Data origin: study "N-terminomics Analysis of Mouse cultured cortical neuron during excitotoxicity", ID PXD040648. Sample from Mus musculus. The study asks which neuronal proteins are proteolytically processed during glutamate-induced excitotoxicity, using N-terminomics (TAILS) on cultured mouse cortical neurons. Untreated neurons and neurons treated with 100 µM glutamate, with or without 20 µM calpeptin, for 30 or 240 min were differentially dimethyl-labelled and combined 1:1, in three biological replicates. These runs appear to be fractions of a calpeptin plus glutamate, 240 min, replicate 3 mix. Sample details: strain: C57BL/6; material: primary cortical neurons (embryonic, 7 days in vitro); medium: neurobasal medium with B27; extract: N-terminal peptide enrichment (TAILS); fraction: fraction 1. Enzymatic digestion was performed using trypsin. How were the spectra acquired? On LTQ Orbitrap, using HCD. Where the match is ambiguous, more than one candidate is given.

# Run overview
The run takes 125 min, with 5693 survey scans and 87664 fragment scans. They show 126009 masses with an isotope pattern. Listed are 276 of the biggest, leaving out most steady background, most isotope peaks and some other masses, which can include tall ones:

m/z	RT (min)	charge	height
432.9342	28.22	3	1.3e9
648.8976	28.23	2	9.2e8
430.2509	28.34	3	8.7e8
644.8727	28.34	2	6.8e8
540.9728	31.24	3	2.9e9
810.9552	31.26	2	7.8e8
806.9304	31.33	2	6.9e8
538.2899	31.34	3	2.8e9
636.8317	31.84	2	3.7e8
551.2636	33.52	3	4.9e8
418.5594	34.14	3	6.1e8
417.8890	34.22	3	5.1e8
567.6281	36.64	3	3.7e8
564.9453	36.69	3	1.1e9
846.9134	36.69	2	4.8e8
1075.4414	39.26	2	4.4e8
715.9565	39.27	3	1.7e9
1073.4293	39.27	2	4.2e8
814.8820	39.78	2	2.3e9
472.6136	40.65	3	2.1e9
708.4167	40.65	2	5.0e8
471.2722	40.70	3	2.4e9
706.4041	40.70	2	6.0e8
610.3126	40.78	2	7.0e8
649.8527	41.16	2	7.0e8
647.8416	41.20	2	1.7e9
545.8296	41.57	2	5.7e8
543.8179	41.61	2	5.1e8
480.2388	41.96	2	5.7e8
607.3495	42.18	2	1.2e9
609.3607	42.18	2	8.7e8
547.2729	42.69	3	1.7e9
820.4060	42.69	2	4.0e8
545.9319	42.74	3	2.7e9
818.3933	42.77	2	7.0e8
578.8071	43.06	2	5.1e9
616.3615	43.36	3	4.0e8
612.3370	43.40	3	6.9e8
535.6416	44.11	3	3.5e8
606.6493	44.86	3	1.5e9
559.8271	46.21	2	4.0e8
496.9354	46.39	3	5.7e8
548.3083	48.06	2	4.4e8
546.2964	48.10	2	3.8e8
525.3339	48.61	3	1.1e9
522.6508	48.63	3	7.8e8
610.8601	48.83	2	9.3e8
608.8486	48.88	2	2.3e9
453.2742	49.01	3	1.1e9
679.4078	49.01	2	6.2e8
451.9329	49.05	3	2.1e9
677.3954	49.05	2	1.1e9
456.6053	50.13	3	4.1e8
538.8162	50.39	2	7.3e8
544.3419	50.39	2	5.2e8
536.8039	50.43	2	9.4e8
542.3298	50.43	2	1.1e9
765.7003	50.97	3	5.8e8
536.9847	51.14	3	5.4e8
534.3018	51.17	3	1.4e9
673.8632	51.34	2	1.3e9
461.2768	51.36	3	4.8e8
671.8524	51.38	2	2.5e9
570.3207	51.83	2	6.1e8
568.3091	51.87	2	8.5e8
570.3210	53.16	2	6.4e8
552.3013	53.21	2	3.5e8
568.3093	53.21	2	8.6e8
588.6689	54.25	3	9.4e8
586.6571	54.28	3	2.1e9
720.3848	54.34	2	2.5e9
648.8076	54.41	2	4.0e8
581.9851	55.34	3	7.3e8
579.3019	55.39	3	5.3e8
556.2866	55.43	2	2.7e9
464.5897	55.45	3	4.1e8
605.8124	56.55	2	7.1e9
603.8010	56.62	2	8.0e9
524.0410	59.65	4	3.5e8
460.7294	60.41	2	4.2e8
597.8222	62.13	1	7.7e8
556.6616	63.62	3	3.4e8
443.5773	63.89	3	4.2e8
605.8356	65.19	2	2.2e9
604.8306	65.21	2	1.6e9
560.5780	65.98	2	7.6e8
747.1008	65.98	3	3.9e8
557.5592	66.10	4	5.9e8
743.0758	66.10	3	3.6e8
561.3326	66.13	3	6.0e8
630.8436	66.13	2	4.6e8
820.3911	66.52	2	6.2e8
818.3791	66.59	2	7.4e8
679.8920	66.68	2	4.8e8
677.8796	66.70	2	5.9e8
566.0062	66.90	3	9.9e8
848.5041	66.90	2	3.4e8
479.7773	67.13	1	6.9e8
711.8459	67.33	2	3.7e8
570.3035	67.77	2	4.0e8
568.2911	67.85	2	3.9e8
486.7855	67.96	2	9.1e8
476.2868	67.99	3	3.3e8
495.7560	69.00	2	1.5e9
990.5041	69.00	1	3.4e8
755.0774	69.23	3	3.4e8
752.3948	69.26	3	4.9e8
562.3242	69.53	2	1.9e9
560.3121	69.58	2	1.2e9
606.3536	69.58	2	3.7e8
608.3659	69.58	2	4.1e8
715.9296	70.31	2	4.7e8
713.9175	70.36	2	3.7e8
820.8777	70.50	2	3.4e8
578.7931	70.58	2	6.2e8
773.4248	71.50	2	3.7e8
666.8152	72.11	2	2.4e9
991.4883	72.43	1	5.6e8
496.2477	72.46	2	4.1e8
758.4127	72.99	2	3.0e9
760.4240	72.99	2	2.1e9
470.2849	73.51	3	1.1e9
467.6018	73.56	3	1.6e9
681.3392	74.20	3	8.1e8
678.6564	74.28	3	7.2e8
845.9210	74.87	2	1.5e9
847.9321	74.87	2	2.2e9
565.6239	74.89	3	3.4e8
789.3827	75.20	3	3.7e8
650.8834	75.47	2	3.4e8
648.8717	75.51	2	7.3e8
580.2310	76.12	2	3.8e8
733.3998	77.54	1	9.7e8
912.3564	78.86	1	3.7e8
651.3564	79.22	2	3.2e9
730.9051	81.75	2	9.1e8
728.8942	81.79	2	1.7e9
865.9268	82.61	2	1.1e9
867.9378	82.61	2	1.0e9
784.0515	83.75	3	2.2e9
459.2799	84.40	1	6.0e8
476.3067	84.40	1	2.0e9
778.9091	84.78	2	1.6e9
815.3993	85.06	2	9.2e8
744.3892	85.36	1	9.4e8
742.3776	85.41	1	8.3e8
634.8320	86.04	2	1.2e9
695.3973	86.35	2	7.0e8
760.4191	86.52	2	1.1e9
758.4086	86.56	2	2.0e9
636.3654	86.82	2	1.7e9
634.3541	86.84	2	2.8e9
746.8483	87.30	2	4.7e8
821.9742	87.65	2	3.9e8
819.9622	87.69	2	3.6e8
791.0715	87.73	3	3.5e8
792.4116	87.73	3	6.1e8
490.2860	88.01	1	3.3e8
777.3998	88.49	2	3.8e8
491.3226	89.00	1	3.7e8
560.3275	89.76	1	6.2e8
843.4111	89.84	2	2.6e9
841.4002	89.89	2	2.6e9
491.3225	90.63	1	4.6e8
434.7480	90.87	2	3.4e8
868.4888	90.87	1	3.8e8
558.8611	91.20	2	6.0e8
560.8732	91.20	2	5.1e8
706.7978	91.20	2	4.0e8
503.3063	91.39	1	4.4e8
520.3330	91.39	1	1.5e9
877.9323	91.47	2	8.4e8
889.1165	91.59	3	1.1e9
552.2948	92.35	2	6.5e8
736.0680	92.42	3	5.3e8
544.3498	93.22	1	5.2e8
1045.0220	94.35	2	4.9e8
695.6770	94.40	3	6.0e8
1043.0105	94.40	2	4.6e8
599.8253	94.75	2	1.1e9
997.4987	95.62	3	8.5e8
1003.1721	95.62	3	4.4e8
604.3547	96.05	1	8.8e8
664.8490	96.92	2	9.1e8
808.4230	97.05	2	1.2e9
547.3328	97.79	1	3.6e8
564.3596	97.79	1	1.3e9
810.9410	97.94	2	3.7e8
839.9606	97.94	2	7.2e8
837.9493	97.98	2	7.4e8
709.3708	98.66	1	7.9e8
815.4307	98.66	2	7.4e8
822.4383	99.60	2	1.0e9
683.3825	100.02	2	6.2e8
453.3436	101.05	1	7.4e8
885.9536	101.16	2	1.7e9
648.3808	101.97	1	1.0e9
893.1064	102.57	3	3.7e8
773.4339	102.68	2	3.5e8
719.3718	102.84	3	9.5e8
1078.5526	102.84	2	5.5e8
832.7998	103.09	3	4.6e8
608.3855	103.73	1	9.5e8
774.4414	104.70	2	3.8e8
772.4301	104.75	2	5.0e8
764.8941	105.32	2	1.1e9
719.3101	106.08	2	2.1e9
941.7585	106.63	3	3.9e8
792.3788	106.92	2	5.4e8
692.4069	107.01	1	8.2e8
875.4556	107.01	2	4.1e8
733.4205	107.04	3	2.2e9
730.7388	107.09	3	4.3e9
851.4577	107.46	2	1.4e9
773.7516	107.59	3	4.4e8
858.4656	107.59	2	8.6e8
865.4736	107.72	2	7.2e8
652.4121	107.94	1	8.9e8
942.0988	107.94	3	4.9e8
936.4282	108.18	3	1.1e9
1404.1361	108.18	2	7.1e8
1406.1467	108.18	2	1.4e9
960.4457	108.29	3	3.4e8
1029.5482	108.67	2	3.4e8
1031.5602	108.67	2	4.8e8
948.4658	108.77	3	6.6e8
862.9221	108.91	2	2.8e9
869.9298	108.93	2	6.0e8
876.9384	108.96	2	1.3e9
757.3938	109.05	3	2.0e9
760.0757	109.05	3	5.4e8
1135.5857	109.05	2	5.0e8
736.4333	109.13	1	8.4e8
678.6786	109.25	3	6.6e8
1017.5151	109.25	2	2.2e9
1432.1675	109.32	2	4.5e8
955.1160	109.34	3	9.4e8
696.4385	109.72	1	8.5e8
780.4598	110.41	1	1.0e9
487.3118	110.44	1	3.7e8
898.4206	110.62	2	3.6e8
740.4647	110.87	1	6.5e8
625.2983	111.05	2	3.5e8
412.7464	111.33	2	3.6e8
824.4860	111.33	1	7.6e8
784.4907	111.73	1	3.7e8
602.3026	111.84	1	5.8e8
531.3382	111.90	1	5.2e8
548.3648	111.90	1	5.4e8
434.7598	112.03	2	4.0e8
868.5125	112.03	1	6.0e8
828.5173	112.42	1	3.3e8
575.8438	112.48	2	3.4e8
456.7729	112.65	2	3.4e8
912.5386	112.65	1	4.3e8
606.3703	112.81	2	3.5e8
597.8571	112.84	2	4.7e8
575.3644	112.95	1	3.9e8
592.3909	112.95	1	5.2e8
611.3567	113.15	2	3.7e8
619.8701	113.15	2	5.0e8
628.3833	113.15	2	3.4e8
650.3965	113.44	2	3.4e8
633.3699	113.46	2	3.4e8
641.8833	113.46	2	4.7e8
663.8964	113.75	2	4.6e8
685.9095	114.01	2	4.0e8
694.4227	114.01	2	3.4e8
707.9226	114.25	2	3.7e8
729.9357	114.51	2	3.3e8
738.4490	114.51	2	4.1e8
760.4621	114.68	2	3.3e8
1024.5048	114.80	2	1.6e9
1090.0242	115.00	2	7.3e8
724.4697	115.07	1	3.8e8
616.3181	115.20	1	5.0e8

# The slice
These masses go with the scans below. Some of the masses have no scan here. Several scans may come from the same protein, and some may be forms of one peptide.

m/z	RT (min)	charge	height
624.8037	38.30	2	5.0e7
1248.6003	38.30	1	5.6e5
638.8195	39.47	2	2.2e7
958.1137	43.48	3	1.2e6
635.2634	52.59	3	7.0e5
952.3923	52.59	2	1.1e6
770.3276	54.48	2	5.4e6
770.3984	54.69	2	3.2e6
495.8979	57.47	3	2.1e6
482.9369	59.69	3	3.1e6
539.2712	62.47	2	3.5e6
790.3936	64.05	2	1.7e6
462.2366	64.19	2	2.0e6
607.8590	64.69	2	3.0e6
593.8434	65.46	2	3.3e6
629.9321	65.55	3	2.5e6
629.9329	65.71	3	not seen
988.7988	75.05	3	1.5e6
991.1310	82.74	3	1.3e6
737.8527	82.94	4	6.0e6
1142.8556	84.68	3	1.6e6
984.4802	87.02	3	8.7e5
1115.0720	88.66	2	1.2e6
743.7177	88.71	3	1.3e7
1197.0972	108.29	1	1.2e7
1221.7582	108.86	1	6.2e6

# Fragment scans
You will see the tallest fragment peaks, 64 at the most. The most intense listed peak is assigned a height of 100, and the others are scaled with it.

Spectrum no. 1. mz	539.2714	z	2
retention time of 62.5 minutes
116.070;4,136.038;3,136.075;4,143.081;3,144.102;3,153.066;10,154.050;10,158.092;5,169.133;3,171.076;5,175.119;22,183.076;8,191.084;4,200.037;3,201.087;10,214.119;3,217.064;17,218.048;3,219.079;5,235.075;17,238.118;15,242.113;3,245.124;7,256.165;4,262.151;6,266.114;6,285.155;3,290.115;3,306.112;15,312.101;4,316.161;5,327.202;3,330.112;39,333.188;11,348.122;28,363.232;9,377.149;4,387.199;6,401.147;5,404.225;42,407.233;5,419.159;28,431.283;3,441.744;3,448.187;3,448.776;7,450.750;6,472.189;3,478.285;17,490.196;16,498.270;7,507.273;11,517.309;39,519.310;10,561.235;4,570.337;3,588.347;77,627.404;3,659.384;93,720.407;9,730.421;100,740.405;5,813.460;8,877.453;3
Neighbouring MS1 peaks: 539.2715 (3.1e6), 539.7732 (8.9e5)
Annotated peaks: 175.119 is y1, 262.151 is y2, 333.188 is y3, 404.225 is y4, 517.309 is y5, 588.347 is y6, 659.384 is y7, 730.421 is y8, 877.453 is y9, 201.087 is b2, 348.122 is b3, 419.159 is b4, 490.196 is b5, 561.235 is b6, 158.092 is y1-NH3, 245.124 is y2-NH3, 316.161 is y3-NH3, 387.199 is y4-NH3, 570.337 is y6-H2O, 813.460 is y9-CH4SO, 183.076 is b2-H2O, 330.112 is b3-H2O, 401.147 is b4-H2O, 472.189 is b5-H2O, 507.273 is parent-CH4SO 2+, 143.081 is int. AA, 191.084 is int. M[+15.9949]A-CO, 214.119 is int. AAA, 217.064 is int. SM[+15.9949]-H2O, 219.079 is int. M[+15.9949]A, 235.075 is int. SM[+15.9949], 256.165 is int. AAI, 290.115 is int. M[+15.9949]AA, 306.112 is int. SM[+15.9949]A, 327.202 is int. AAAI, 377.149 is int. SM[+15.9949]AA
Best candidate: [+42.0106]-ASM[+15.9949]AAAIAASR
Estimated confidence: almost certain
Source protein: Uncharacterized protein C1orf198 homolog (Q8C3W1)

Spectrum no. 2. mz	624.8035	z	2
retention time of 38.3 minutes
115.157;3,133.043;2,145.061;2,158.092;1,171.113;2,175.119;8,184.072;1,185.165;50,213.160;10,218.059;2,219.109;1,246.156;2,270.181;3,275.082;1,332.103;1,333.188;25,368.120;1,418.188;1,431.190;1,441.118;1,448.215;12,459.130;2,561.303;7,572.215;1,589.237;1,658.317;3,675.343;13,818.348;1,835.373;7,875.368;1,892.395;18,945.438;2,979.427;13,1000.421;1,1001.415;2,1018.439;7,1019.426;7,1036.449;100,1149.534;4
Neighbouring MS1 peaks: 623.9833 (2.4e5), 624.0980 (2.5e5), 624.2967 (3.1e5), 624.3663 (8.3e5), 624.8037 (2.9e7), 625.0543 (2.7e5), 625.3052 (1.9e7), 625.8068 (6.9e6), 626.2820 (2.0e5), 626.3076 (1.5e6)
Annotated peaks: 175.119 is y1, 246.156 is y2, 333.188 is y3, 448.215 is y4, 561.303 is y5, 675.343 is y6, 835.373 is y7, 418.188 is y7 2+, 892.395 is y8, 979.427 is y9, 1036.449 is y10, 1149.534 is y11, 213.160 is b2, 270.181 is b3, 158.092 is y1-NH3, 431.190 is y4-NH3, 658.317 is y6-NH3, 818.348 is y7-NH3, 875.368 is y8-NH3, 1018.439 is y10-H2O, 1019.426 is y10-NH3, 185.165 is a2, 145.061 is int. GS, 171.113 is int. IG, 218.059 is int. GC[+57.0215], 275.082 is int. C[+57.0215]N, 332.103 is int. GC[+57.0215]N, 133.043 is C(cam) immonium
Best candidate: VIGSGC[+57.0215]NLDSAR
Estimated confidence: almost certain
Source protein: L-lactate dehydrogenase B chain (Ldhb, P16125) (or a close relative)

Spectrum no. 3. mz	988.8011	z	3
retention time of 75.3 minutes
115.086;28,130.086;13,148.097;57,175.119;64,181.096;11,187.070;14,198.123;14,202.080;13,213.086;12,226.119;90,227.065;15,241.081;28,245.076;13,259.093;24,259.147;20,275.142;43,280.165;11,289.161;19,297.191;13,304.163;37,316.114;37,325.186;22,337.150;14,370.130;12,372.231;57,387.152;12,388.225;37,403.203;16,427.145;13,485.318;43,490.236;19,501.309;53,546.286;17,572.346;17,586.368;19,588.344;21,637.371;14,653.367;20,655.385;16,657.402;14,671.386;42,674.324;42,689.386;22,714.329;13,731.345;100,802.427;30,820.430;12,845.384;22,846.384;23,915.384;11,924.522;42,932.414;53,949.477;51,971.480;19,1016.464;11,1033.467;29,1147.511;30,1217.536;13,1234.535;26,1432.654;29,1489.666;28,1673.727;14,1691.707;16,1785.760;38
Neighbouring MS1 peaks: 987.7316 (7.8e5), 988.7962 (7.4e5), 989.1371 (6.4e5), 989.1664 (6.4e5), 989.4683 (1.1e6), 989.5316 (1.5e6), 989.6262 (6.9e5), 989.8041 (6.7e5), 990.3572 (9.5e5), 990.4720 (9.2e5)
Annotated peaks: 175.119 is y1, 289.161 is y2, 403.203 is y3, 490.236 is y4, 674.324 is y6, 731.345 is y7, 845.384 is y8, 932.414 is y9, 1033.467 is y10, 1147.511 is y11, 1234.535 is y12, 1432.654 is y14, 1489.666 is y15, 714.329 is y7-NH3, 915.384 is y9-NH3, 1217.536 is y12-NH3, 1673.727 is y17-NH3, 325.186 is int. PQV, 846.384 is y8 isotope
Best candidate: KMIISTM[+15.9949]EPQVSNGPTSNTSNGPSSNNR
Estimated confidence: about even
Alternatives: KM[+15.9949]IISTMEPQVSNGPTSNTSNGPSSNNR (less likely)
Source protein: ELAV-like protein 4 (Elavl4, Q61701)

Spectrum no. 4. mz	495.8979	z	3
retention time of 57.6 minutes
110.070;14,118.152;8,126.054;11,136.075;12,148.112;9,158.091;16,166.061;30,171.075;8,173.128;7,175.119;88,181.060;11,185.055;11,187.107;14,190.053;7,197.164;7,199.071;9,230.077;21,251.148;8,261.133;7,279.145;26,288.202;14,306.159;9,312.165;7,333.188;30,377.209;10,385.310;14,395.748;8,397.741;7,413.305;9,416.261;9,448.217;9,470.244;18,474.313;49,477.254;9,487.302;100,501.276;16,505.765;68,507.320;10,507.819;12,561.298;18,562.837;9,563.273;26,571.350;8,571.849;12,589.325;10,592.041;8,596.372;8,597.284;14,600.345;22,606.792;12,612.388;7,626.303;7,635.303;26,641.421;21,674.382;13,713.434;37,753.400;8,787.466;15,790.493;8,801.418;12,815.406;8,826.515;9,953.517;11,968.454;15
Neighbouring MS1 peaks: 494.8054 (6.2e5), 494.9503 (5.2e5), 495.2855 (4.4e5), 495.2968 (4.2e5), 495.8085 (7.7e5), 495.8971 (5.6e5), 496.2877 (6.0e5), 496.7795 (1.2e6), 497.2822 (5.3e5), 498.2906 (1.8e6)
Annotated peaks: 175.119 is y1, 306.159 is y2, 597.284 is y4, 753.400 is y5, 377.209 is y5 2+, 470.244 is y6 2+, 505.765 is y7 2+, 563.273 is y8 2+, 606.792 is y9 2+, 635.303 is y10 2+, 158.091 is y1-NH3, 626.303 is y10-H2O 2+, 199.071 is b2-H2O, 136.075 is Y immonium
Best candidate: ESGSDAWK[+28.0313]QYMR
Estimated confidence: highly likely
Source protein: Alpha-aminoadipic semialdehyde dehydrogenase (Aldh7a1, Q9DBF1)

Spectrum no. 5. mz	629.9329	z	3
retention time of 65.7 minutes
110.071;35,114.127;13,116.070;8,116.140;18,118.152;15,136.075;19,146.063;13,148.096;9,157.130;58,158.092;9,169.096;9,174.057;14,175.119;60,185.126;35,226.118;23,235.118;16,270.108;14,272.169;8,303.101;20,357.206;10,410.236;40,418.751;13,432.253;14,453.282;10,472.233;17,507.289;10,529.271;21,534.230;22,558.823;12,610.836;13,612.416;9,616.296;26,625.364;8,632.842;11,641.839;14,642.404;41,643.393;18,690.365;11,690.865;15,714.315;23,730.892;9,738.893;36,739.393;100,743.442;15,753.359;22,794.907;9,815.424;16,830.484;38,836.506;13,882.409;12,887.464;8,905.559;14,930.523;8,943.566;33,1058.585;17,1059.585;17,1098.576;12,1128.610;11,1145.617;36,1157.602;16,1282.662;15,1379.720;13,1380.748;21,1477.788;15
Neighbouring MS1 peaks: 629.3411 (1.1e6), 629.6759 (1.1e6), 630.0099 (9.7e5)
Annotated peaks: 175.119 is y1, 529.271 is y4, 616.296 is y5, 753.359 is y6, 882.409 is y7, 714.315 is y12 2+, 174.057 is b1, 303.101 is b2, 158.092 is y1-NH3, 146.063 is a1, 270.108 is int. PGD, 110.071 is H immonium
Best candidate: [+42.0106]-MEASPGDEFEHSPQER
Estimated confidence: almost certain
Source protein: Zinc finger protein 48 (Znf48, Q3US17)

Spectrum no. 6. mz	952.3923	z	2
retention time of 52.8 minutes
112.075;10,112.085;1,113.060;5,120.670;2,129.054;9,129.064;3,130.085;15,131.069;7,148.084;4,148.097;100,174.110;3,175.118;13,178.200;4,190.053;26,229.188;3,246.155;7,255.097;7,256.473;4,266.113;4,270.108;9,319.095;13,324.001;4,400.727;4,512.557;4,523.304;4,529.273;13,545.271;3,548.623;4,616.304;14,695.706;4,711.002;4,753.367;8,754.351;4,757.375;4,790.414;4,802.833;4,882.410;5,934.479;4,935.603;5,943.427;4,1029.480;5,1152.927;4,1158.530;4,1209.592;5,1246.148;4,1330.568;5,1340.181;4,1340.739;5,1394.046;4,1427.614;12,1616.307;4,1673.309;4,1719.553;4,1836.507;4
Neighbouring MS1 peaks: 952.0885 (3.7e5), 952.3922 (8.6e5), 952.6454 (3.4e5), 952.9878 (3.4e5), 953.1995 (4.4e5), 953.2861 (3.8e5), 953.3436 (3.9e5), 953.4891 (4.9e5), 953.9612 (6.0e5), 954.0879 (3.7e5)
Compared with scan 5, this peptide measures about 15.99 Da heavier. Recurring here: that scan's y1, y4, y5, y6 and y7. Shifted by that mass: scan 5's b1 to 190.053, b2 to 319.095.
Annotated peaks: 175.118 is y1, 529.273 is y4, 616.304 is y5, 753.367 is y6, 882.410 is y7, 1029.480 is y8, 1158.530 is y9, 1330.568 is y11, 1427.614 is y12, 190.053 is b1, 319.095 is b2, 255.097 is b2-CH4SO, 270.108 is int. PGD
Best candidate: [+42.0106]-M[+15.9949]EASPGDEFEHSPQER
Estimated confidence: almost certain
Source protein: Zinc finger protein 48 (Znf48, Q3US17)

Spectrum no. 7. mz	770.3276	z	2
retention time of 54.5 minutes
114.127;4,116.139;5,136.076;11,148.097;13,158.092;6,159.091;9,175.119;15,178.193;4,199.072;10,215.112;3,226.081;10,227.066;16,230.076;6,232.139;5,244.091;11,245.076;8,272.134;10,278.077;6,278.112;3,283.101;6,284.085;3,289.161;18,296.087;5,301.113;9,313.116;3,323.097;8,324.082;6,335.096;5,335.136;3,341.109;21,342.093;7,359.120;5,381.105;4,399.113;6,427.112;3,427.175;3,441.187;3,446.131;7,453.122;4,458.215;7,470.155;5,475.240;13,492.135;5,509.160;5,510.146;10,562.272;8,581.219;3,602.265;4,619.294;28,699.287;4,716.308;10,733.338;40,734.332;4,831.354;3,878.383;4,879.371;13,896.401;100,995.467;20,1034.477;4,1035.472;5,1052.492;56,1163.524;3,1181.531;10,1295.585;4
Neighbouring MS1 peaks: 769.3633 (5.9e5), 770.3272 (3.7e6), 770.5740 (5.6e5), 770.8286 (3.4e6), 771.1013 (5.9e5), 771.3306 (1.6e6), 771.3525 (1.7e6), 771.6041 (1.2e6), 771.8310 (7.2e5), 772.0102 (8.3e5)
Annotated peaks: 175.119 is y1, 232.139 is y2, 289.161 is y3, 475.240 is y4, 562.272 is y5, 619.294 is y6, 733.338 is y7, 896.401 is y8, 995.467 is y9, 1052.492 is y10, 1181.531 is y11, 1295.585 is y12, 245.076 is b2, 359.120 is b3, 158.092 is y1-NH3, 215.112 is y2-NH3, 272.134 is y3-NH3, 458.215 is y4-NH3, 602.265 is y6-NH3, 716.308 is y7-NH3, 878.383 is y8-H2O, 879.371 is y8-NH3, 1034.477 is y10-H2O, 1035.472 is y10-NH3, 1163.524 is y11-H2O, 227.066 is b2-H2O, 341.109 is b3-H2O, 342.093 is b3-NH3, 470.155 is b4-H2O, 226.081 is int. NE-H2O, 230.076 is int. DN, 244.091 is int. NE, 278.112 is int. YN, 283.101 is int. NEG-H2O, 301.113 is int. NEG, 335.136 is int. YNG, 136.076 is Y immonium, 159.091 is W immonium
Best candidate: EDNEGVYNGSWGGR
Estimated confidence: almost certain
Source protein: Alpha-aminoadipic semialdehyde dehydrogenase (Aldh7a1, Q9DBF1)

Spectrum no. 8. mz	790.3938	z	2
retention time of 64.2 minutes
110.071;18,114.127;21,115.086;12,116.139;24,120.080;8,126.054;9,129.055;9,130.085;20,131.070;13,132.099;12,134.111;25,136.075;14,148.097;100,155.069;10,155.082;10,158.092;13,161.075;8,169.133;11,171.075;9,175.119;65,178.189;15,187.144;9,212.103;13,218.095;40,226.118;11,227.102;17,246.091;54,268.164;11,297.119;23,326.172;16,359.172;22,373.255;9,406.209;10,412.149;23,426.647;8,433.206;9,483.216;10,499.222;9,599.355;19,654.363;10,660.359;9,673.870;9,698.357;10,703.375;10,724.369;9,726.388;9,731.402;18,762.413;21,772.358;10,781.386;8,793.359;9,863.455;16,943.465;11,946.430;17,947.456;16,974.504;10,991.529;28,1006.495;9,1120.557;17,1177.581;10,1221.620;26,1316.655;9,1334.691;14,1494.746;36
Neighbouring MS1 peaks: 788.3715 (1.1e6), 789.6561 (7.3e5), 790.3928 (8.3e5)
Annotated peaks: 175.119 is y1, 373.255 is y3, 599.355 is y5, 762.413 is y6, 863.455 is y7, 991.529 is y8, 1120.557 is y9, 1221.620 is y10, 1334.691 is y11, 1494.746 is y12, 246.091 is b2, 359.172 is b3, 158.092 is y1-NH3, 974.504 is y8-NH3, 218.095 is a2, 781.386 is parent-H2O 2+, 326.172 is int. PEV, 136.075 is Y immonium
Best candidate: [+28.0313]-GC[+57.0215]LTEQTYPEVVR
Estimated confidence: highly likely
Source protein: Serine/threonine-protein phosphatase 2A 56 kDa regulatory subunit epsilon isoform (Ppp2r5e, Q61151)

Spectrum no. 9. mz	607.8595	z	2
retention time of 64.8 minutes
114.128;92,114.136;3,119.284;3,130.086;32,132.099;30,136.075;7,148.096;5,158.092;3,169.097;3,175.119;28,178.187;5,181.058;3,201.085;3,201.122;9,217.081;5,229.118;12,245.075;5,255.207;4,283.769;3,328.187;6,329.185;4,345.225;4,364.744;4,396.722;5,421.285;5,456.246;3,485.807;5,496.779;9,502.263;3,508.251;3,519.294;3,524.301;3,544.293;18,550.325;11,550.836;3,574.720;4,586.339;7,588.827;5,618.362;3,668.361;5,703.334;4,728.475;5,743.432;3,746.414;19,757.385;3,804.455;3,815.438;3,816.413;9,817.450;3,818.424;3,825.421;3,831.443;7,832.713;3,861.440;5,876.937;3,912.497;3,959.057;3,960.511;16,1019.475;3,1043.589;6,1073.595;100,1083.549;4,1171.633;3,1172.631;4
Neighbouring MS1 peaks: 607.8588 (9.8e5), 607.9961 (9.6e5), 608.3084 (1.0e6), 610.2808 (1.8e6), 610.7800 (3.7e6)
Annotated peaks: 175.119 is y1, 519.294 is y5, 618.362 is y6, 746.414 is y7, 861.440 is y8, 960.511 is y9, 1073.595 is y10, 255.207 is b2, 158.092 is y1-NH3, 502.263 is y5-NH3, 114.128 is a1, 201.122 is int. VT, 328.187 is int. LVD, 456.246 is int. LVDQ
Best candidate: [+28.0313]-ILVDQVTGVSR
Estimated confidence: highly likely
Source protein: ELAV-like protein 4 (Elavl4, Q61701)

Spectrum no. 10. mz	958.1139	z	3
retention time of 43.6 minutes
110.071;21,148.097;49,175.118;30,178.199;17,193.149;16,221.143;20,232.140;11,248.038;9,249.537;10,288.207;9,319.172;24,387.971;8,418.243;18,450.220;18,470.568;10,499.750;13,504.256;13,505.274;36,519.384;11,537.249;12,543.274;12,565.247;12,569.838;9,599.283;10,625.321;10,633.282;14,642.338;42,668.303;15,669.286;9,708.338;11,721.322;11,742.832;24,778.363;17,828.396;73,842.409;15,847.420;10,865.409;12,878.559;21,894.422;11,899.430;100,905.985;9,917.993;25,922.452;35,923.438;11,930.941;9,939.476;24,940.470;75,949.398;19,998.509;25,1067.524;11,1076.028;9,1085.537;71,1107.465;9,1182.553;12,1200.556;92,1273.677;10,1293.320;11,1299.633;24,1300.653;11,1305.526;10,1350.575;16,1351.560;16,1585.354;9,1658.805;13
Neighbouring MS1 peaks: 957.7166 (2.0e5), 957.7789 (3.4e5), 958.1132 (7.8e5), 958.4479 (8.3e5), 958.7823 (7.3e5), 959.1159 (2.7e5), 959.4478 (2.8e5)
Annotated peaks: 175.118 is y1, 232.140 is y2, 319.172 is y3, 418.243 is y4, 505.274 is y5, 642.338 is y6, 828.396 is y8, 899.430 is y9, 450.220 is y9 2+, 998.509 is y10, 543.274 is y11 2+, 1200.556 is y12, 1299.633 is y13, 1658.805 is y18, 894.422 is y19 2+, 221.143 is b2, 504.256 is b5, 842.409 is b9, 499.750 is b11 2+, 1085.537 is b12, 1182.553 is y12-H2O, 923.438 is b10-H2O, 1067.524 is b12-H2O, 742.832 is b17-H2O 2+, 778.363 is b18-H2O 2+, 193.149 is a2, 110.071 is H immonium
Best candidate: [+32.0564]-TSPADHGGSVGSESGGSAVDSVAGEHSVSGR
Estimated confidence: highly likely
Source protein: E3 ubiquitin-protein ligase UBR4 (Ubr4, A2AN08)

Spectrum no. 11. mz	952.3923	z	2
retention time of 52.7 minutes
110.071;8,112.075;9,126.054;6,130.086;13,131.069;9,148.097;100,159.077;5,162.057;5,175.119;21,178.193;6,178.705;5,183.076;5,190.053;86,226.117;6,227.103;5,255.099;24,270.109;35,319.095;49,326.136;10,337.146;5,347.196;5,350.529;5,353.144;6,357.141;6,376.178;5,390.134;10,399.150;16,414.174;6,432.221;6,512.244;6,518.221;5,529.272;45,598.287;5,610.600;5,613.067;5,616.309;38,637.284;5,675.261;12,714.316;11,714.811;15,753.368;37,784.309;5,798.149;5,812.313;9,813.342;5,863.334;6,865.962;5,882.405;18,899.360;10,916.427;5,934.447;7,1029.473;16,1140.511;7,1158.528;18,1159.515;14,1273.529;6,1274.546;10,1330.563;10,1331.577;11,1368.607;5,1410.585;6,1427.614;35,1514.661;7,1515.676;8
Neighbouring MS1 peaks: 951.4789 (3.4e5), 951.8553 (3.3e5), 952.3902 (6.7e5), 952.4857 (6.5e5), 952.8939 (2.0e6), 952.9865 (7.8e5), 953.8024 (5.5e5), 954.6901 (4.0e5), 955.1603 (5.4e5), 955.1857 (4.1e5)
Same precursor as scan 6 and at about the same time. The peaks in common include that scan's y4, y5, y6, y7, y8, y9, y11 and y12.
Annotated peaks: 175.119 is y1, 432.221 is y3, 529.272 is y4, 616.309 is y5, 753.368 is y6, 882.405 is y7, 1029.473 is y8, 1158.528 is y9, 1273.529 is y10, 637.284 is y10 2+, 1330.563 is y11, 1427.614 is y12, 714.316 is y12 2+, 1514.661 is y13, 190.053 is b1, 319.095 is b2, 390.134 is b3, 512.244 is y4-NH3, 598.287 is y5-H2O, 1140.511 is y9-H2O, 1410.585 is y12-NH3, 255.099 is b2-CH4SO, 326.136 is b3-CH4SO, 162.057 is a1, 159.077 is int. AS, 226.117 is int. PQ, 270.109 is int. PGD, 357.141 is int. SPGD, 399.150 is int. PGDE, 675.261 is int. PGDEFE, 110.071 is H immonium, 1331.577 is y11 isotope, 1515.676 is y13 isotope
Best candidate: [+42.0106]-M[+15.9949]EASPGDEFEHSPQER
Estimated confidence: almost certain
Source protein: Zinc finger protein 48 (Znf48, Q3US17)

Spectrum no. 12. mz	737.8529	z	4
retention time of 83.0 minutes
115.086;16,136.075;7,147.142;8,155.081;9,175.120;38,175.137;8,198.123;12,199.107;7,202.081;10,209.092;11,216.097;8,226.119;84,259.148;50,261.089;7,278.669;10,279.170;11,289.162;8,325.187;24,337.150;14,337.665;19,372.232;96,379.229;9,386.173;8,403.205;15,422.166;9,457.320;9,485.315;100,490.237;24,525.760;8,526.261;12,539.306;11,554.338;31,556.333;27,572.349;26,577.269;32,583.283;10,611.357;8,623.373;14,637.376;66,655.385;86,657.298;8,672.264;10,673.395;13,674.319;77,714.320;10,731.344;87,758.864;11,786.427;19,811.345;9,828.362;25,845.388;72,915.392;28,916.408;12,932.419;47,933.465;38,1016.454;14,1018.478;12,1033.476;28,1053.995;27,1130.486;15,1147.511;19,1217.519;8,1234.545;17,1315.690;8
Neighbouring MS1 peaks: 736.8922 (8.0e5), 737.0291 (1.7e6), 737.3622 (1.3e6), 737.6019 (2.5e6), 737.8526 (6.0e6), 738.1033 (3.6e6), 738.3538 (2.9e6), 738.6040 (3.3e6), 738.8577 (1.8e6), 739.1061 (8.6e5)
Annotated peaks: 175.120 is y1, 289.162 is y2, 403.205 is y3, 490.237 is y4, 577.269 is y5, 674.319 is y6, 337.665 is y6 2+, 731.344 is y7, 845.388 is y8, 932.419 is y9, 1033.476 is y10, 1147.511 is y11, 1234.545 is y12, 657.298 is y6-NH3, 714.320 is y7-NH3, 828.362 is y8-NH3, 915.392 is y9-NH3, 1130.486 is y11-NH3, 1217.519 is y12-NH3, 325.187 is int. PQV, 526.261 is int. PQVSN, 583.283 is int. PQVSNG
Best candidate: KMIISTMEPQVSNGPTSNTSNGPSSNNR
Estimated confidence: highly likely
Source protein: ELAV-like protein 4 (Elavl4, Q61701)

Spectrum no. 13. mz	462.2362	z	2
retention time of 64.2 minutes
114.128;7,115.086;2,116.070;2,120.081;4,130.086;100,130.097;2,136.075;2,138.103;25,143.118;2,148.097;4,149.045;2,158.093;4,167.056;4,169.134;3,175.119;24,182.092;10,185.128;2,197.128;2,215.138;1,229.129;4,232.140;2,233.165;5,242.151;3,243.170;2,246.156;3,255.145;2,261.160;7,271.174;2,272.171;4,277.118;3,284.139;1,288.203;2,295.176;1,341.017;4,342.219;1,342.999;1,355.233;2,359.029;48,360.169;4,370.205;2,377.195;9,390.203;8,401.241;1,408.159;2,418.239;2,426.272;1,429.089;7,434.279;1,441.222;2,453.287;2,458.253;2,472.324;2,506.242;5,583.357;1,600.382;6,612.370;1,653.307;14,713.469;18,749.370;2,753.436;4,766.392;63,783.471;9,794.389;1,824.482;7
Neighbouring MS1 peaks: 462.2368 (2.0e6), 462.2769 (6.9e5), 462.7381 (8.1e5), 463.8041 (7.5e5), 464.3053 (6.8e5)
Annotated peaks: 175.119 is y1, 246.156 is y2, 377.195 is y3, 506.242 is y4, 653.307 is y5, 766.392 is y6, 418.239 is b3, 158.093 is y1-NH3, 229.129 is y2-NH3, 360.169 is y3-NH3, 749.370 is y6-NH3, 130.086 is a1, 243.170 is a2, 233.165 is int. LF-CO, 261.160 is int. LF, 277.118 is int. FE, 390.203 is int. LFE, 408.159 is int. FEM, 120.081 is F immonium
Best candidate: [+28.0313]-ELFEMAR
Estimated confidence: highly likely
Source protein: 26S proteasome regulatory subunit 7 (Psmc2, P46471)

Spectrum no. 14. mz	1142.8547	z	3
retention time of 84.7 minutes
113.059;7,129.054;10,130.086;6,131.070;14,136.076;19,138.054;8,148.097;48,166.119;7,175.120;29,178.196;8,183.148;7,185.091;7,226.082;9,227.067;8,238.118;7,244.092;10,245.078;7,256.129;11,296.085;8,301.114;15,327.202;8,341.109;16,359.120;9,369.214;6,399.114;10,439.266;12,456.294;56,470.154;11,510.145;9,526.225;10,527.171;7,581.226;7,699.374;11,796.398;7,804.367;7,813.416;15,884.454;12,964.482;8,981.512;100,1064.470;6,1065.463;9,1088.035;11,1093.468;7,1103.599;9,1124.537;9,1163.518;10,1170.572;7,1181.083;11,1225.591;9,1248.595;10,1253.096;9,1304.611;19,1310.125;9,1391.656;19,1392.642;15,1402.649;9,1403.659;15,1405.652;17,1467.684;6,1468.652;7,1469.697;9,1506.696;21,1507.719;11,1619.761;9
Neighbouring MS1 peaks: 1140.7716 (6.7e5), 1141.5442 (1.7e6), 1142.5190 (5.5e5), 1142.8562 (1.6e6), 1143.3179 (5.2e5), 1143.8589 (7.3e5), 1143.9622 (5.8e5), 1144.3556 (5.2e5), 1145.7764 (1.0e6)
Annotated peaks: 175.120 is y1, 456.294 is y4, 699.374 is y6, 813.416 is y7, 884.454 is y8, 981.512 is y9, 1304.611 is y11, 1405.652 is y12, 1506.696 is y13, 1619.761 is y14, 1088.035 is y20 2+, 1181.083 is y21 2+, 1253.096 is y23 2+, 1310.125 is y24 2+, 1391.656 is y25 2+, 1469.697 is y27 2+, 245.078 is b2, 359.120 is b3, 439.266 is y4-NH3, 796.398 is y7-NH3, 964.482 is y9-NH3, 1124.537 is y10-NH3, 227.067 is b2-H2O, 341.109 is b3-H2O, 470.154 is b4-H2O, 527.171 is b5-H2O, 226.082 is int. NE-H2O, 244.092 is int. NE, 301.114 is int. NEG, 526.225 is int. PANNE, 136.076 is Y immonium
Best candidate: EDNEGVYNGSWGGRGEVITTYC[+57.0215]PANNEPIAR via the M+1 peak
Estimated confidence: almost certain
Source protein: Alpha-aminoadipic semialdehyde dehydrogenase (Aldh7a1, Q9DBF1)

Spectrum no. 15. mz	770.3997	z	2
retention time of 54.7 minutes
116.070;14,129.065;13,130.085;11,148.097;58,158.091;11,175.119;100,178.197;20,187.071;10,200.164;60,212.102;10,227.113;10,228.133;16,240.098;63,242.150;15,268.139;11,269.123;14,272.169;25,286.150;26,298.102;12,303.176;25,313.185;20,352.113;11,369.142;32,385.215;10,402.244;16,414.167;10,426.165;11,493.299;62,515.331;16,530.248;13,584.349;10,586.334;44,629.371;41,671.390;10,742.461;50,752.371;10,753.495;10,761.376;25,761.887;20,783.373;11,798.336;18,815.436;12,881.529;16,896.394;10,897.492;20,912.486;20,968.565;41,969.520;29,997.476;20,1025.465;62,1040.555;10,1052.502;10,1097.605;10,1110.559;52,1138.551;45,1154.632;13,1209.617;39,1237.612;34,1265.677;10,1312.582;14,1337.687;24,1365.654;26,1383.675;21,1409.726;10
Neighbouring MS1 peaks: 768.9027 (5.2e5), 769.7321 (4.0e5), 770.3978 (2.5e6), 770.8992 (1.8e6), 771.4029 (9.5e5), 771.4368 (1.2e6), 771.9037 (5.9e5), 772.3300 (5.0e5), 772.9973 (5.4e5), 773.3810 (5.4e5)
Annotated peaks: 175.119 is y1, 303.176 is y2, 402.244 is y3, 515.331 is y4, 629.371 is y5, 742.461 is y6, 493.299 is y8 2+, 586.334 is y10 2+, 240.098 is b2, 369.142 is b3, 426.165 is b4, 798.336 is b7, 1025.465 is b9, 1138.551 is b10, 1237.612 is b11, 1365.654 is b12, 158.091 is y1-NH3, 286.150 is y2-NH3, 385.215 is y3-NH3, 881.529 is y7-NH3, 968.565 is y8-NH3, 1097.605 is y9-NH3, 1154.632 is y10-NH3, 352.113 is b3-NH3, 212.102 is a2, 997.476 is a9, 1110.559 is a10, 1209.617 is a11, 1337.687 is a12, 761.887 is parent-NH3 2+, 187.071 is int. EG, 228.133 is int. LN
Best candidate: [-17.0265]-QQEGESRLNLVQR
Estimated confidence: almost certain
Source protein: L-lactate dehydrogenase B chain (Ldhb, P16125) (or a close relative)

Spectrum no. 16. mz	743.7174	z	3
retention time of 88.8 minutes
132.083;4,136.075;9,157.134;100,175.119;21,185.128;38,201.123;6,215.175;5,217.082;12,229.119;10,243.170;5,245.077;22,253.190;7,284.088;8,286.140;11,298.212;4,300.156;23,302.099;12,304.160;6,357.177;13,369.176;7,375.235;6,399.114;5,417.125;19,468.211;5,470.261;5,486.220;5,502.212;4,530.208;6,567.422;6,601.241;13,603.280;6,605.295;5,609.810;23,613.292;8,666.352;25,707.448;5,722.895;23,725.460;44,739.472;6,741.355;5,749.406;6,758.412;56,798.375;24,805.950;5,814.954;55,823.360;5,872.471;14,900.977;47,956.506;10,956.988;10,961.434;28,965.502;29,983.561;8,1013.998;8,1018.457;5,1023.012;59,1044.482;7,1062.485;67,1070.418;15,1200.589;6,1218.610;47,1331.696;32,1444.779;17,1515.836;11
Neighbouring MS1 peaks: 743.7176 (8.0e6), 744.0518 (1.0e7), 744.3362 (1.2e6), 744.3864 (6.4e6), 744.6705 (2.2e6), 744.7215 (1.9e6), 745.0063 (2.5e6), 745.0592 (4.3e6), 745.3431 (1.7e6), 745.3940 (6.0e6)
Annotated peaks: 175.119 is y1, 613.292 is y5, 741.355 is y6, 798.375 is y7, 961.434 is y8, 1062.485 is y9, 1218.610 is y10, 609.810 is y10 2+, 1331.696 is y11, 666.352 is y11 2+, 1444.779 is y12, 722.895 is y12 2+, 758.412 is y13 2+, 814.954 is y14 2+, 872.471 is y15 2+, 900.977 is y16 2+, 965.502 is y17 2+, 1023.012 is y18 2+, 185.128 is b2, 300.156 is b3, 486.220 is b5, 601.241 is b6, 1044.482 is y9-H2O, 749.406 is y13-H2O 2+, 805.950 is y14-H2O 2+, 956.988 is y17-NH3 2+, 468.211 is b5-H2O, 157.134 is a2, 201.123 is int. LD-CO, 217.082 is int. DE-CO, 229.119 is int. LD, 245.077 is int. DE, 284.088 is int. DEG-H2O, 286.140 is int. GDI, 298.212 is int. IAL, 302.099 is int. DEG, 357.177 is int. GDIA, 417.125 is int. DEGD, 136.075 is Y immonium
Best candidate: ALDEGDIALLK[+28.0313]TYGQSTYSR
Estimated confidence: highly likely
Source protein: 26S proteasome regulatory subunit 7 (Psmc2, P46471)

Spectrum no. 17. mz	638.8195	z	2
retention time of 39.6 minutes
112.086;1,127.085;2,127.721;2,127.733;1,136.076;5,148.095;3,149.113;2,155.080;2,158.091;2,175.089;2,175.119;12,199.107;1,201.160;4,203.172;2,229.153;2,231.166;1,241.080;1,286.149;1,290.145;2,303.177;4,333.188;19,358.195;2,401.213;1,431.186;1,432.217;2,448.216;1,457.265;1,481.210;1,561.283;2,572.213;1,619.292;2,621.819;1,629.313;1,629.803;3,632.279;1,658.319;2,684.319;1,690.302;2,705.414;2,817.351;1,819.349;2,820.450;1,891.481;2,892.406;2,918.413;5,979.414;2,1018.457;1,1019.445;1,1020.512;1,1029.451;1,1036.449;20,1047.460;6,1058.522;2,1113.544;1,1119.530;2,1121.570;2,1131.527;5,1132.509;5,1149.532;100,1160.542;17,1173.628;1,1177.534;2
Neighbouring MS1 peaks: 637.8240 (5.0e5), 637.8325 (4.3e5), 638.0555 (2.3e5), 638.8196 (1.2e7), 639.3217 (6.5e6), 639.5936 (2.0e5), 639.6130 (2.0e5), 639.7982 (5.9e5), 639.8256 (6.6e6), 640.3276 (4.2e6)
Compared with scan 2, the neutral mass is about 28.03 Da heavier. The peaks in common include that scan's y1, y3, y4, y10 and y11.
Annotated peaks: 175.119 is y1, 333.188 is y3, 448.216 is y4, 1036.449 is y10, 1149.532 is y11, 158.091 is y1-NH3, 431.186 is y4-NH3, 658.319 is y6-NH3, 481.210 is y9-H2O 2+, 1131.527 is y11-H2O, 1132.509 is y11-NH3, 112.086 is R-NH3 immonium
Best candidate: [+28.0313]-VIGSGC[+57.0215]NLDSAR
Estimated confidence: highly likely
Source protein: L-lactate dehydrogenase B chain (Ldhb, P16125) (or a close relative)

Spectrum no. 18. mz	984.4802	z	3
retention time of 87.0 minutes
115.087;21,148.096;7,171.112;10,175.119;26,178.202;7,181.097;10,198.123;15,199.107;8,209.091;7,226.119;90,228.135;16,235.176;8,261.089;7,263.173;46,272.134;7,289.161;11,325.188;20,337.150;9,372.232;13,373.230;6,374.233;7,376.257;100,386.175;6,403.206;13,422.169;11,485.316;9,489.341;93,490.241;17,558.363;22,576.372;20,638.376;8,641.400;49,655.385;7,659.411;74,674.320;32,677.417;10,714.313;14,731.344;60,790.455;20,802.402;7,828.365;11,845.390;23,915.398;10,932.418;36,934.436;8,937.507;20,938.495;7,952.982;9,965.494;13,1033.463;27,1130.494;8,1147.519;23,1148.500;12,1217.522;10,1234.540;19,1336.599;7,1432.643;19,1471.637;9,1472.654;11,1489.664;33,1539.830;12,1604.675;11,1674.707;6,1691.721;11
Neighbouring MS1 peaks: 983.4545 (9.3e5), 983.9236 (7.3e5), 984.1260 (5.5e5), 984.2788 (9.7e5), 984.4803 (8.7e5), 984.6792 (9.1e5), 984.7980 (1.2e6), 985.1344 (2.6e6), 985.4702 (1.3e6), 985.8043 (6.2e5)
Annotated peaks: 175.119 is y1, 289.161 is y2, 403.206 is y3, 490.241 is y4, 674.320 is y6, 731.344 is y7, 845.390 is y8, 932.418 is y9, 1033.463 is y10, 1147.519 is y11, 1234.540 is y12, 1432.643 is y14, 1489.664 is y15, 263.173 is b2, 376.257 is b3, 489.341 is b4, 576.372 is b5, 677.417 is b6, 937.507 is b8, 272.134 is y2-NH3, 386.175 is y3-NH3, 714.313 is y7-NH3, 828.365 is y8-NH3, 915.398 is y9-NH3, 1130.494 is y11-NH3, 1217.522 is y12-NH3, 1471.637 is y15-H2O, 1472.654 is y15-NH3, 558.363 is b5-H2O, 659.411 is b6-H2O, 790.455 is b7-H2O, 235.176 is a2, 171.112 is int. PT-CO, 181.097 is int. PT-H2O, 198.123 is int. PQ-CO, 199.107 is int. PT, 226.119 is int. PQ, 228.135 is int. QV, 261.089 is int. ME, 325.188 is int. PQV
Best candidate: [+32.0564]-VMIISTMEPQVSNGPTSNTSNGPSSNNR
Estimated confidence: highly likely
Source protein: a variant or close relative of ELAV-like protein 4 (Elavl4, Q61701)

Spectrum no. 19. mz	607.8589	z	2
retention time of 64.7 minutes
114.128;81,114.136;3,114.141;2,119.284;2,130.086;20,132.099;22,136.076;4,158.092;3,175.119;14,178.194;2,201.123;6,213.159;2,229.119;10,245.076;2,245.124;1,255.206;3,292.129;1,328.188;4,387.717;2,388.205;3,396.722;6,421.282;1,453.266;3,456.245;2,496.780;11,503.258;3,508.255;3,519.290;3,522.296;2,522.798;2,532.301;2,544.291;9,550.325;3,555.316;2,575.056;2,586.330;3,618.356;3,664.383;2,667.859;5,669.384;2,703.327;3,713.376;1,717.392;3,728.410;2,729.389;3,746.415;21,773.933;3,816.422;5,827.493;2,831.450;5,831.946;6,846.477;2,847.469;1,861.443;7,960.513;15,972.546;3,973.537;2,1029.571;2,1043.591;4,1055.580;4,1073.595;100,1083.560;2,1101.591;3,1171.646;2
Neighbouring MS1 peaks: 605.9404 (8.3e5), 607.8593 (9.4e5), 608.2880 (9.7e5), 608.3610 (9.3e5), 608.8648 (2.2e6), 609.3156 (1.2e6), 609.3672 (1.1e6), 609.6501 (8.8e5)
The same precursor as scan 9 and at about the same time. The peaks in common include that scan's b2, y1, y5, y6, y7, y8, y9 and y10.
Annotated peaks: 175.119 is y1, 519.290 is y5, 618.356 is y6, 746.415 is y7, 861.443 is y8, 960.513 is y9, 1073.595 is y10, 255.206 is b2, 158.092 is y1-NH3, 245.124 is y2-NH3, 728.410 is y7-H2O, 729.389 is y7-NH3, 1055.580 is y10-H2O, 114.128 is a1, 201.123 is int. VT, 213.159 is int. LV, 328.188 is int. LVD, 456.245 is int. LVDQ
Best candidate: [+28.0313]-ILVDQVTGVSR
Estimated confidence: highly likely
Source protein: ELAV-like protein 4 (Elavl4, Q61701)

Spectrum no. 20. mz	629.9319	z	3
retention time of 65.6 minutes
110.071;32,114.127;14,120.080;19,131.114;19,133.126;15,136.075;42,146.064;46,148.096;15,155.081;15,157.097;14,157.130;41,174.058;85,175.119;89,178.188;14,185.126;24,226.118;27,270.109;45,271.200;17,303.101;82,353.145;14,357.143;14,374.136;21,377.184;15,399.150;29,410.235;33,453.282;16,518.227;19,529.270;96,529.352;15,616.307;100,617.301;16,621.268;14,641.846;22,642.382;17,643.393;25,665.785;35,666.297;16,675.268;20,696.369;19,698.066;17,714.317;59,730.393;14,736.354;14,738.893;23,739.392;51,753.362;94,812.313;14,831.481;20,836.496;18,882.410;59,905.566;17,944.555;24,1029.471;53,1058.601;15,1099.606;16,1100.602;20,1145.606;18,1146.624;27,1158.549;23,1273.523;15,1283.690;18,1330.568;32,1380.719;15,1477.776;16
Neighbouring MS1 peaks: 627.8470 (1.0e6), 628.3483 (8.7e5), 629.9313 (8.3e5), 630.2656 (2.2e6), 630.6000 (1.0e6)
Same precursor as scan 5 and at about the same time. The peaks in common include that scan's b1, b2, y1, y4, y5, y6, y7 and y12 2+.
Annotated peaks: 175.119 is y1, 529.270 is y4, 616.307 is y5, 753.362 is y6, 377.184 is y6 2+, 882.410 is y7, 1029.471 is y8, 1273.523 is y10, 1330.568 is y11, 665.785 is y11 2+, 714.317 is y12 2+, 174.058 is b1, 303.101 is b2, 374.136 is b3, 146.064 is a1, 155.081 is int. PG, 226.118 is int. PQ, 270.109 is int. PGD, 357.143 is int. SPGD, 399.150 is int. PGDE, 110.071 is H immonium, 120.080 is F immonium
Best candidate: [+42.0106]-MEASPGDEFEHSPQER
Estimated confidence: almost certain
Source protein: Zinc finger protein 48 (Znf48, Q3US17)

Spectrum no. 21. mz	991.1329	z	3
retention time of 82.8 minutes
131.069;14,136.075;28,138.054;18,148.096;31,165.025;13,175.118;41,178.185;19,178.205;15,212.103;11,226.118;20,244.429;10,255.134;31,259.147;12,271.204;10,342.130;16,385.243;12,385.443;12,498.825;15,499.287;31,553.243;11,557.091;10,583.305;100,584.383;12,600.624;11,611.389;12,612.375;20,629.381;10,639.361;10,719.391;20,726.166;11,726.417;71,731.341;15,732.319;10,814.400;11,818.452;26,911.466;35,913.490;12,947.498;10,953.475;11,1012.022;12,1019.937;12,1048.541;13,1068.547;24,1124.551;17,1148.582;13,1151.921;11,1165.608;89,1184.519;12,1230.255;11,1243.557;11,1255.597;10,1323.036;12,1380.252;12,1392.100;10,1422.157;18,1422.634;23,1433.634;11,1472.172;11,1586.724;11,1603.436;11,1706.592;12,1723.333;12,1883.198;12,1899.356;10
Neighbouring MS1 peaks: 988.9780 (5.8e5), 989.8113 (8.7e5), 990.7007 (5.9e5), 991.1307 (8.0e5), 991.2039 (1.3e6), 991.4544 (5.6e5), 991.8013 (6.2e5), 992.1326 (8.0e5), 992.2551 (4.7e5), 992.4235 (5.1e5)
Annotated peaks: 175.118 is y1, 719.391 is y5, 818.452 is y6, 1068.547 is y8, 1165.608 is y9, 583.305 is y9 2+, 385.243 is b3, 499.287 is b4, 612.375 is b5, 726.417 is b6, 1124.551 is b10, 1255.597 is b11, 1148.582 is y9-NH3, 255.134 is b2-NH3, 1586.724 is b14-H2O, 212.103 is int. NP, 342.130 is int. PED, 136.075 is Y immonium
Best candidate: DK[+28.0313]LNINPEDGMADYSDPSYVK[+28.0313]QMER
Estimated confidence: about even
Source protein: Cell division cycle 5-like protein (Cdc5l, Q6A068), if the peptide is right

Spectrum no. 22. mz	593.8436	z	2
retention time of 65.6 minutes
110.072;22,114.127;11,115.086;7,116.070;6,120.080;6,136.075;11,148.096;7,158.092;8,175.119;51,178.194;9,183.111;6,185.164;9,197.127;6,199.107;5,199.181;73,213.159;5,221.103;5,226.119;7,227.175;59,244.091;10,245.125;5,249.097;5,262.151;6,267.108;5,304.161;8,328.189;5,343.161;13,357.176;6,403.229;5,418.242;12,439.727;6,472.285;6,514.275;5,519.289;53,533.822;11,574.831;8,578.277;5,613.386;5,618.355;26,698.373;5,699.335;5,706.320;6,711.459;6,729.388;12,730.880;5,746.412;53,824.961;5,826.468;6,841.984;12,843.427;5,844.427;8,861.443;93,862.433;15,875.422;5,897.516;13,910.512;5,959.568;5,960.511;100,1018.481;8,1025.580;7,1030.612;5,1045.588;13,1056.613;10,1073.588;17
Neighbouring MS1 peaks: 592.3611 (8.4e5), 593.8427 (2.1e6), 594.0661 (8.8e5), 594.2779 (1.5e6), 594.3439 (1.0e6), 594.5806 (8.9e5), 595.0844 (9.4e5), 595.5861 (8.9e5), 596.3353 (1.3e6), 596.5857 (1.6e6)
Relative to scan 19, this peptide measures about 28.03 Da lighter. Recurring here: that scan's y1, y5, y6, y7, y8, y9 and y10. Moved by the same mass: that scan's b2 to 227.175.
Annotated peaks: 175.119 is y1, 262.151 is y2, 418.242 is y4, 519.289 is y5, 618.355 is y6, 746.412 is y7, 861.443 is y8, 960.511 is y9, 1073.588 is y10, 227.175 is b2, 826.468 is b8, 158.092 is y1-NH3, 245.125 is y2-NH3, 729.388 is y7-NH3, 843.427 is y8-H2O, 199.181 is a2, 185.164 is int. LV-CO, 213.159 is int. LV, 244.091 is int. DQ, 328.189 is int. LVD, 343.161 is int. VDQ
Best candidate: ILVDQVTGVSR
Estimated confidence: almost certain
Source protein: ELAV-like protein 4 (Elavl4, Q61701)

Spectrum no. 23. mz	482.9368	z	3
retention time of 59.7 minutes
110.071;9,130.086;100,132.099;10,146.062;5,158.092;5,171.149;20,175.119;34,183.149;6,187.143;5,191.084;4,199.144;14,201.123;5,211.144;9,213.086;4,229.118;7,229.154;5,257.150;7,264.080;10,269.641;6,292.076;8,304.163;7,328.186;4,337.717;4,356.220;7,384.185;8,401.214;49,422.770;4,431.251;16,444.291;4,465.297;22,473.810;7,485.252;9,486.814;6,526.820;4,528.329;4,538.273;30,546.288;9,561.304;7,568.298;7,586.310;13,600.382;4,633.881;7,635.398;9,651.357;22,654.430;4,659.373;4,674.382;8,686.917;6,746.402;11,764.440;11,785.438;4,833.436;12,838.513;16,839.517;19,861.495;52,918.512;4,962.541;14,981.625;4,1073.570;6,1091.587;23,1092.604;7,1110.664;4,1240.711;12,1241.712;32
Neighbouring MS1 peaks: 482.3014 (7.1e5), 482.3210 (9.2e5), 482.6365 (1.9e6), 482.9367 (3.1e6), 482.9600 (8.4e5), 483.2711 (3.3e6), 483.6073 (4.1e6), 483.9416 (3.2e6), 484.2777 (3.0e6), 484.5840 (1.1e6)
Annotated peaks: 175.119 is y1, 304.163 is y2, 401.214 is y3, 538.273 is y4, 269.641 is y4 2+, 651.357 is y5, 764.440 is y6, 861.495 is y7, 431.251 is y7 2+, 962.541 is y8, 1091.587 is y9, 257.150 is b2, 356.220 is b3, 586.310 is b5, 158.092 is y1-NH3, 384.185 is y3-NH3, 1073.570 is y9-H2O, 568.298 is b5-H2O, 130.086 is a1, 229.154 is a2, 171.149 is int. VV-CO, 183.149 is int. PL-CO, 199.144 is int. VV, 201.123 is int. VE-CO, 211.144 is int. PL, 229.118 is int. VE, 328.186 is int. VVE, 110.071 is H immonium
Best candidate: [+28.0313]-EVVETPLLHPER
Estimated confidence: highly likely
Source protein: 26S proteasome regulatory subunit 7 (Psmc2, P46471)

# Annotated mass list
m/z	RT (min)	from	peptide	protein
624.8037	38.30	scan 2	VIGSGC[+57.0215]NLDSAR	Ldhb (or a close relative)
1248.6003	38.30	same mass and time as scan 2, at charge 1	VIGSGC[+57.0215]NLDSAR	Ldhb (or a close relative)
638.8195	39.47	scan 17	[+28.0313]-VIGSGC[+57.0215]NLDSAR	Ldhb (or a close relative)
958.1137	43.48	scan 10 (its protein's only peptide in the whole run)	[+32.0564]-TSPADHGGSVGSESGGSAVDSVAGEHSVSGR	Ubr4 (rests on one peptide)
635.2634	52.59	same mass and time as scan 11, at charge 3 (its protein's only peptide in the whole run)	[+42.0106]-M[+15.9949]EASPGDEFEHSPQER	Znf48 (rests on one peptide)
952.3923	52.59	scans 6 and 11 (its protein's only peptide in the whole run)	[+42.0106]-M[+15.9949]EASPGDEFEHSPQER	Znf48 (rests on one peptide)
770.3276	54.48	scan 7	EDNEGVYNGSWGGR	Aldh7a1
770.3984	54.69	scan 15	[-17.0265]-QQEGESRLNLVQR	Ldhb (or a close relative)
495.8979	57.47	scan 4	ESGSDAWK[+28.0313]QYMR	Aldh7a1
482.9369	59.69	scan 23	[+28.0313]-EVVETPLLHPER	Psmc2
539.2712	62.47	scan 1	[+42.0106]-ASM[+15.9949]AAAIAASR	Uncharacterized protein C1orf198 homolog (Q8C3W1)
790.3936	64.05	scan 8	[+28.0313]-GC[+57.0215]LTEQTYPEVVR	Ppp2r5e
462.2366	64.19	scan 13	[+28.0313]-ELFEMAR	Psmc2
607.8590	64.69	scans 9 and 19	[+28.0313]-ILVDQVTGVSR	Elavl4
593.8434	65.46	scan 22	ILVDQVTGVSR	Elavl4
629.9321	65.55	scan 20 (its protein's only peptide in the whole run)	[+42.0106]-MEASPGDEFEHSPQER	Znf48 (rests on one peptide)
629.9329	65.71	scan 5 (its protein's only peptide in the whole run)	[+42.0106]-MEASPGDEFEHSPQER	Znf48 (rests on one peptide)
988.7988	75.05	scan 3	KMIISTM[+15.9949]EPQVSNGPTSNTSNGPSSNNR (site uncertain)	Elavl4
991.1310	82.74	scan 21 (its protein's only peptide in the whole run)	DK[+28.0313]LNINPEDGMADYSDPSYVK[+28.0313]QMER (only a guess)	Cdc5l, if the peptide is right (rests on one peptide)
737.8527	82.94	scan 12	KMIISTMEPQVSNGPTSNTSNGPSSNNR	Elavl4
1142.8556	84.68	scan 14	EDNEGVYNGSWGGRGEVITTYC[+57.0215]PANNEPIAR via the M+1 peak	Aldh7a1
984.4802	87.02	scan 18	[+32.0564]-VMIISTMEPQVSNGPTSNTSNGPSSNNR	a variant or close relative of Elavl4
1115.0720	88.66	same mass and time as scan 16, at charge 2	ALDEGDIALLK[+28.0313]TYGQSTYSR	Psmc2
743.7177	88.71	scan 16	ALDEGDIALLK[+28.0313]TYGQSTYSR	Psmc2
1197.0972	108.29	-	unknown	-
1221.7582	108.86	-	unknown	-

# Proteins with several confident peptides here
- Scans 2, 15 and 17: 2 peptides of L-lactate dehydrogenase B chain (Ldhb, P16125). These scans cover residues 101-113 and 159-170 of its 334 residues. Each could also come from a close relative.
- Scans 3, 9, 12, 18, 19 and 22: 3 peptides of ELAV-like protein 4 (Elavl4, Q61701) or of its close relatives.
- Scans 4, 7 and 14: 3 peptides of Alpha-aminoadipic semialdehyde dehydrogenase (Aldh7a1, Q9DBF1). These scans cover residues 49-79 and 507-518 of its 539 residues.
- Scans 13, 16 and 23: 3 peptides of 26S proteasome regulatory subunit 7 (Psmc2, P46471). These scans cover residues 24-43, 189-200 and 259-265 of its 433 residues.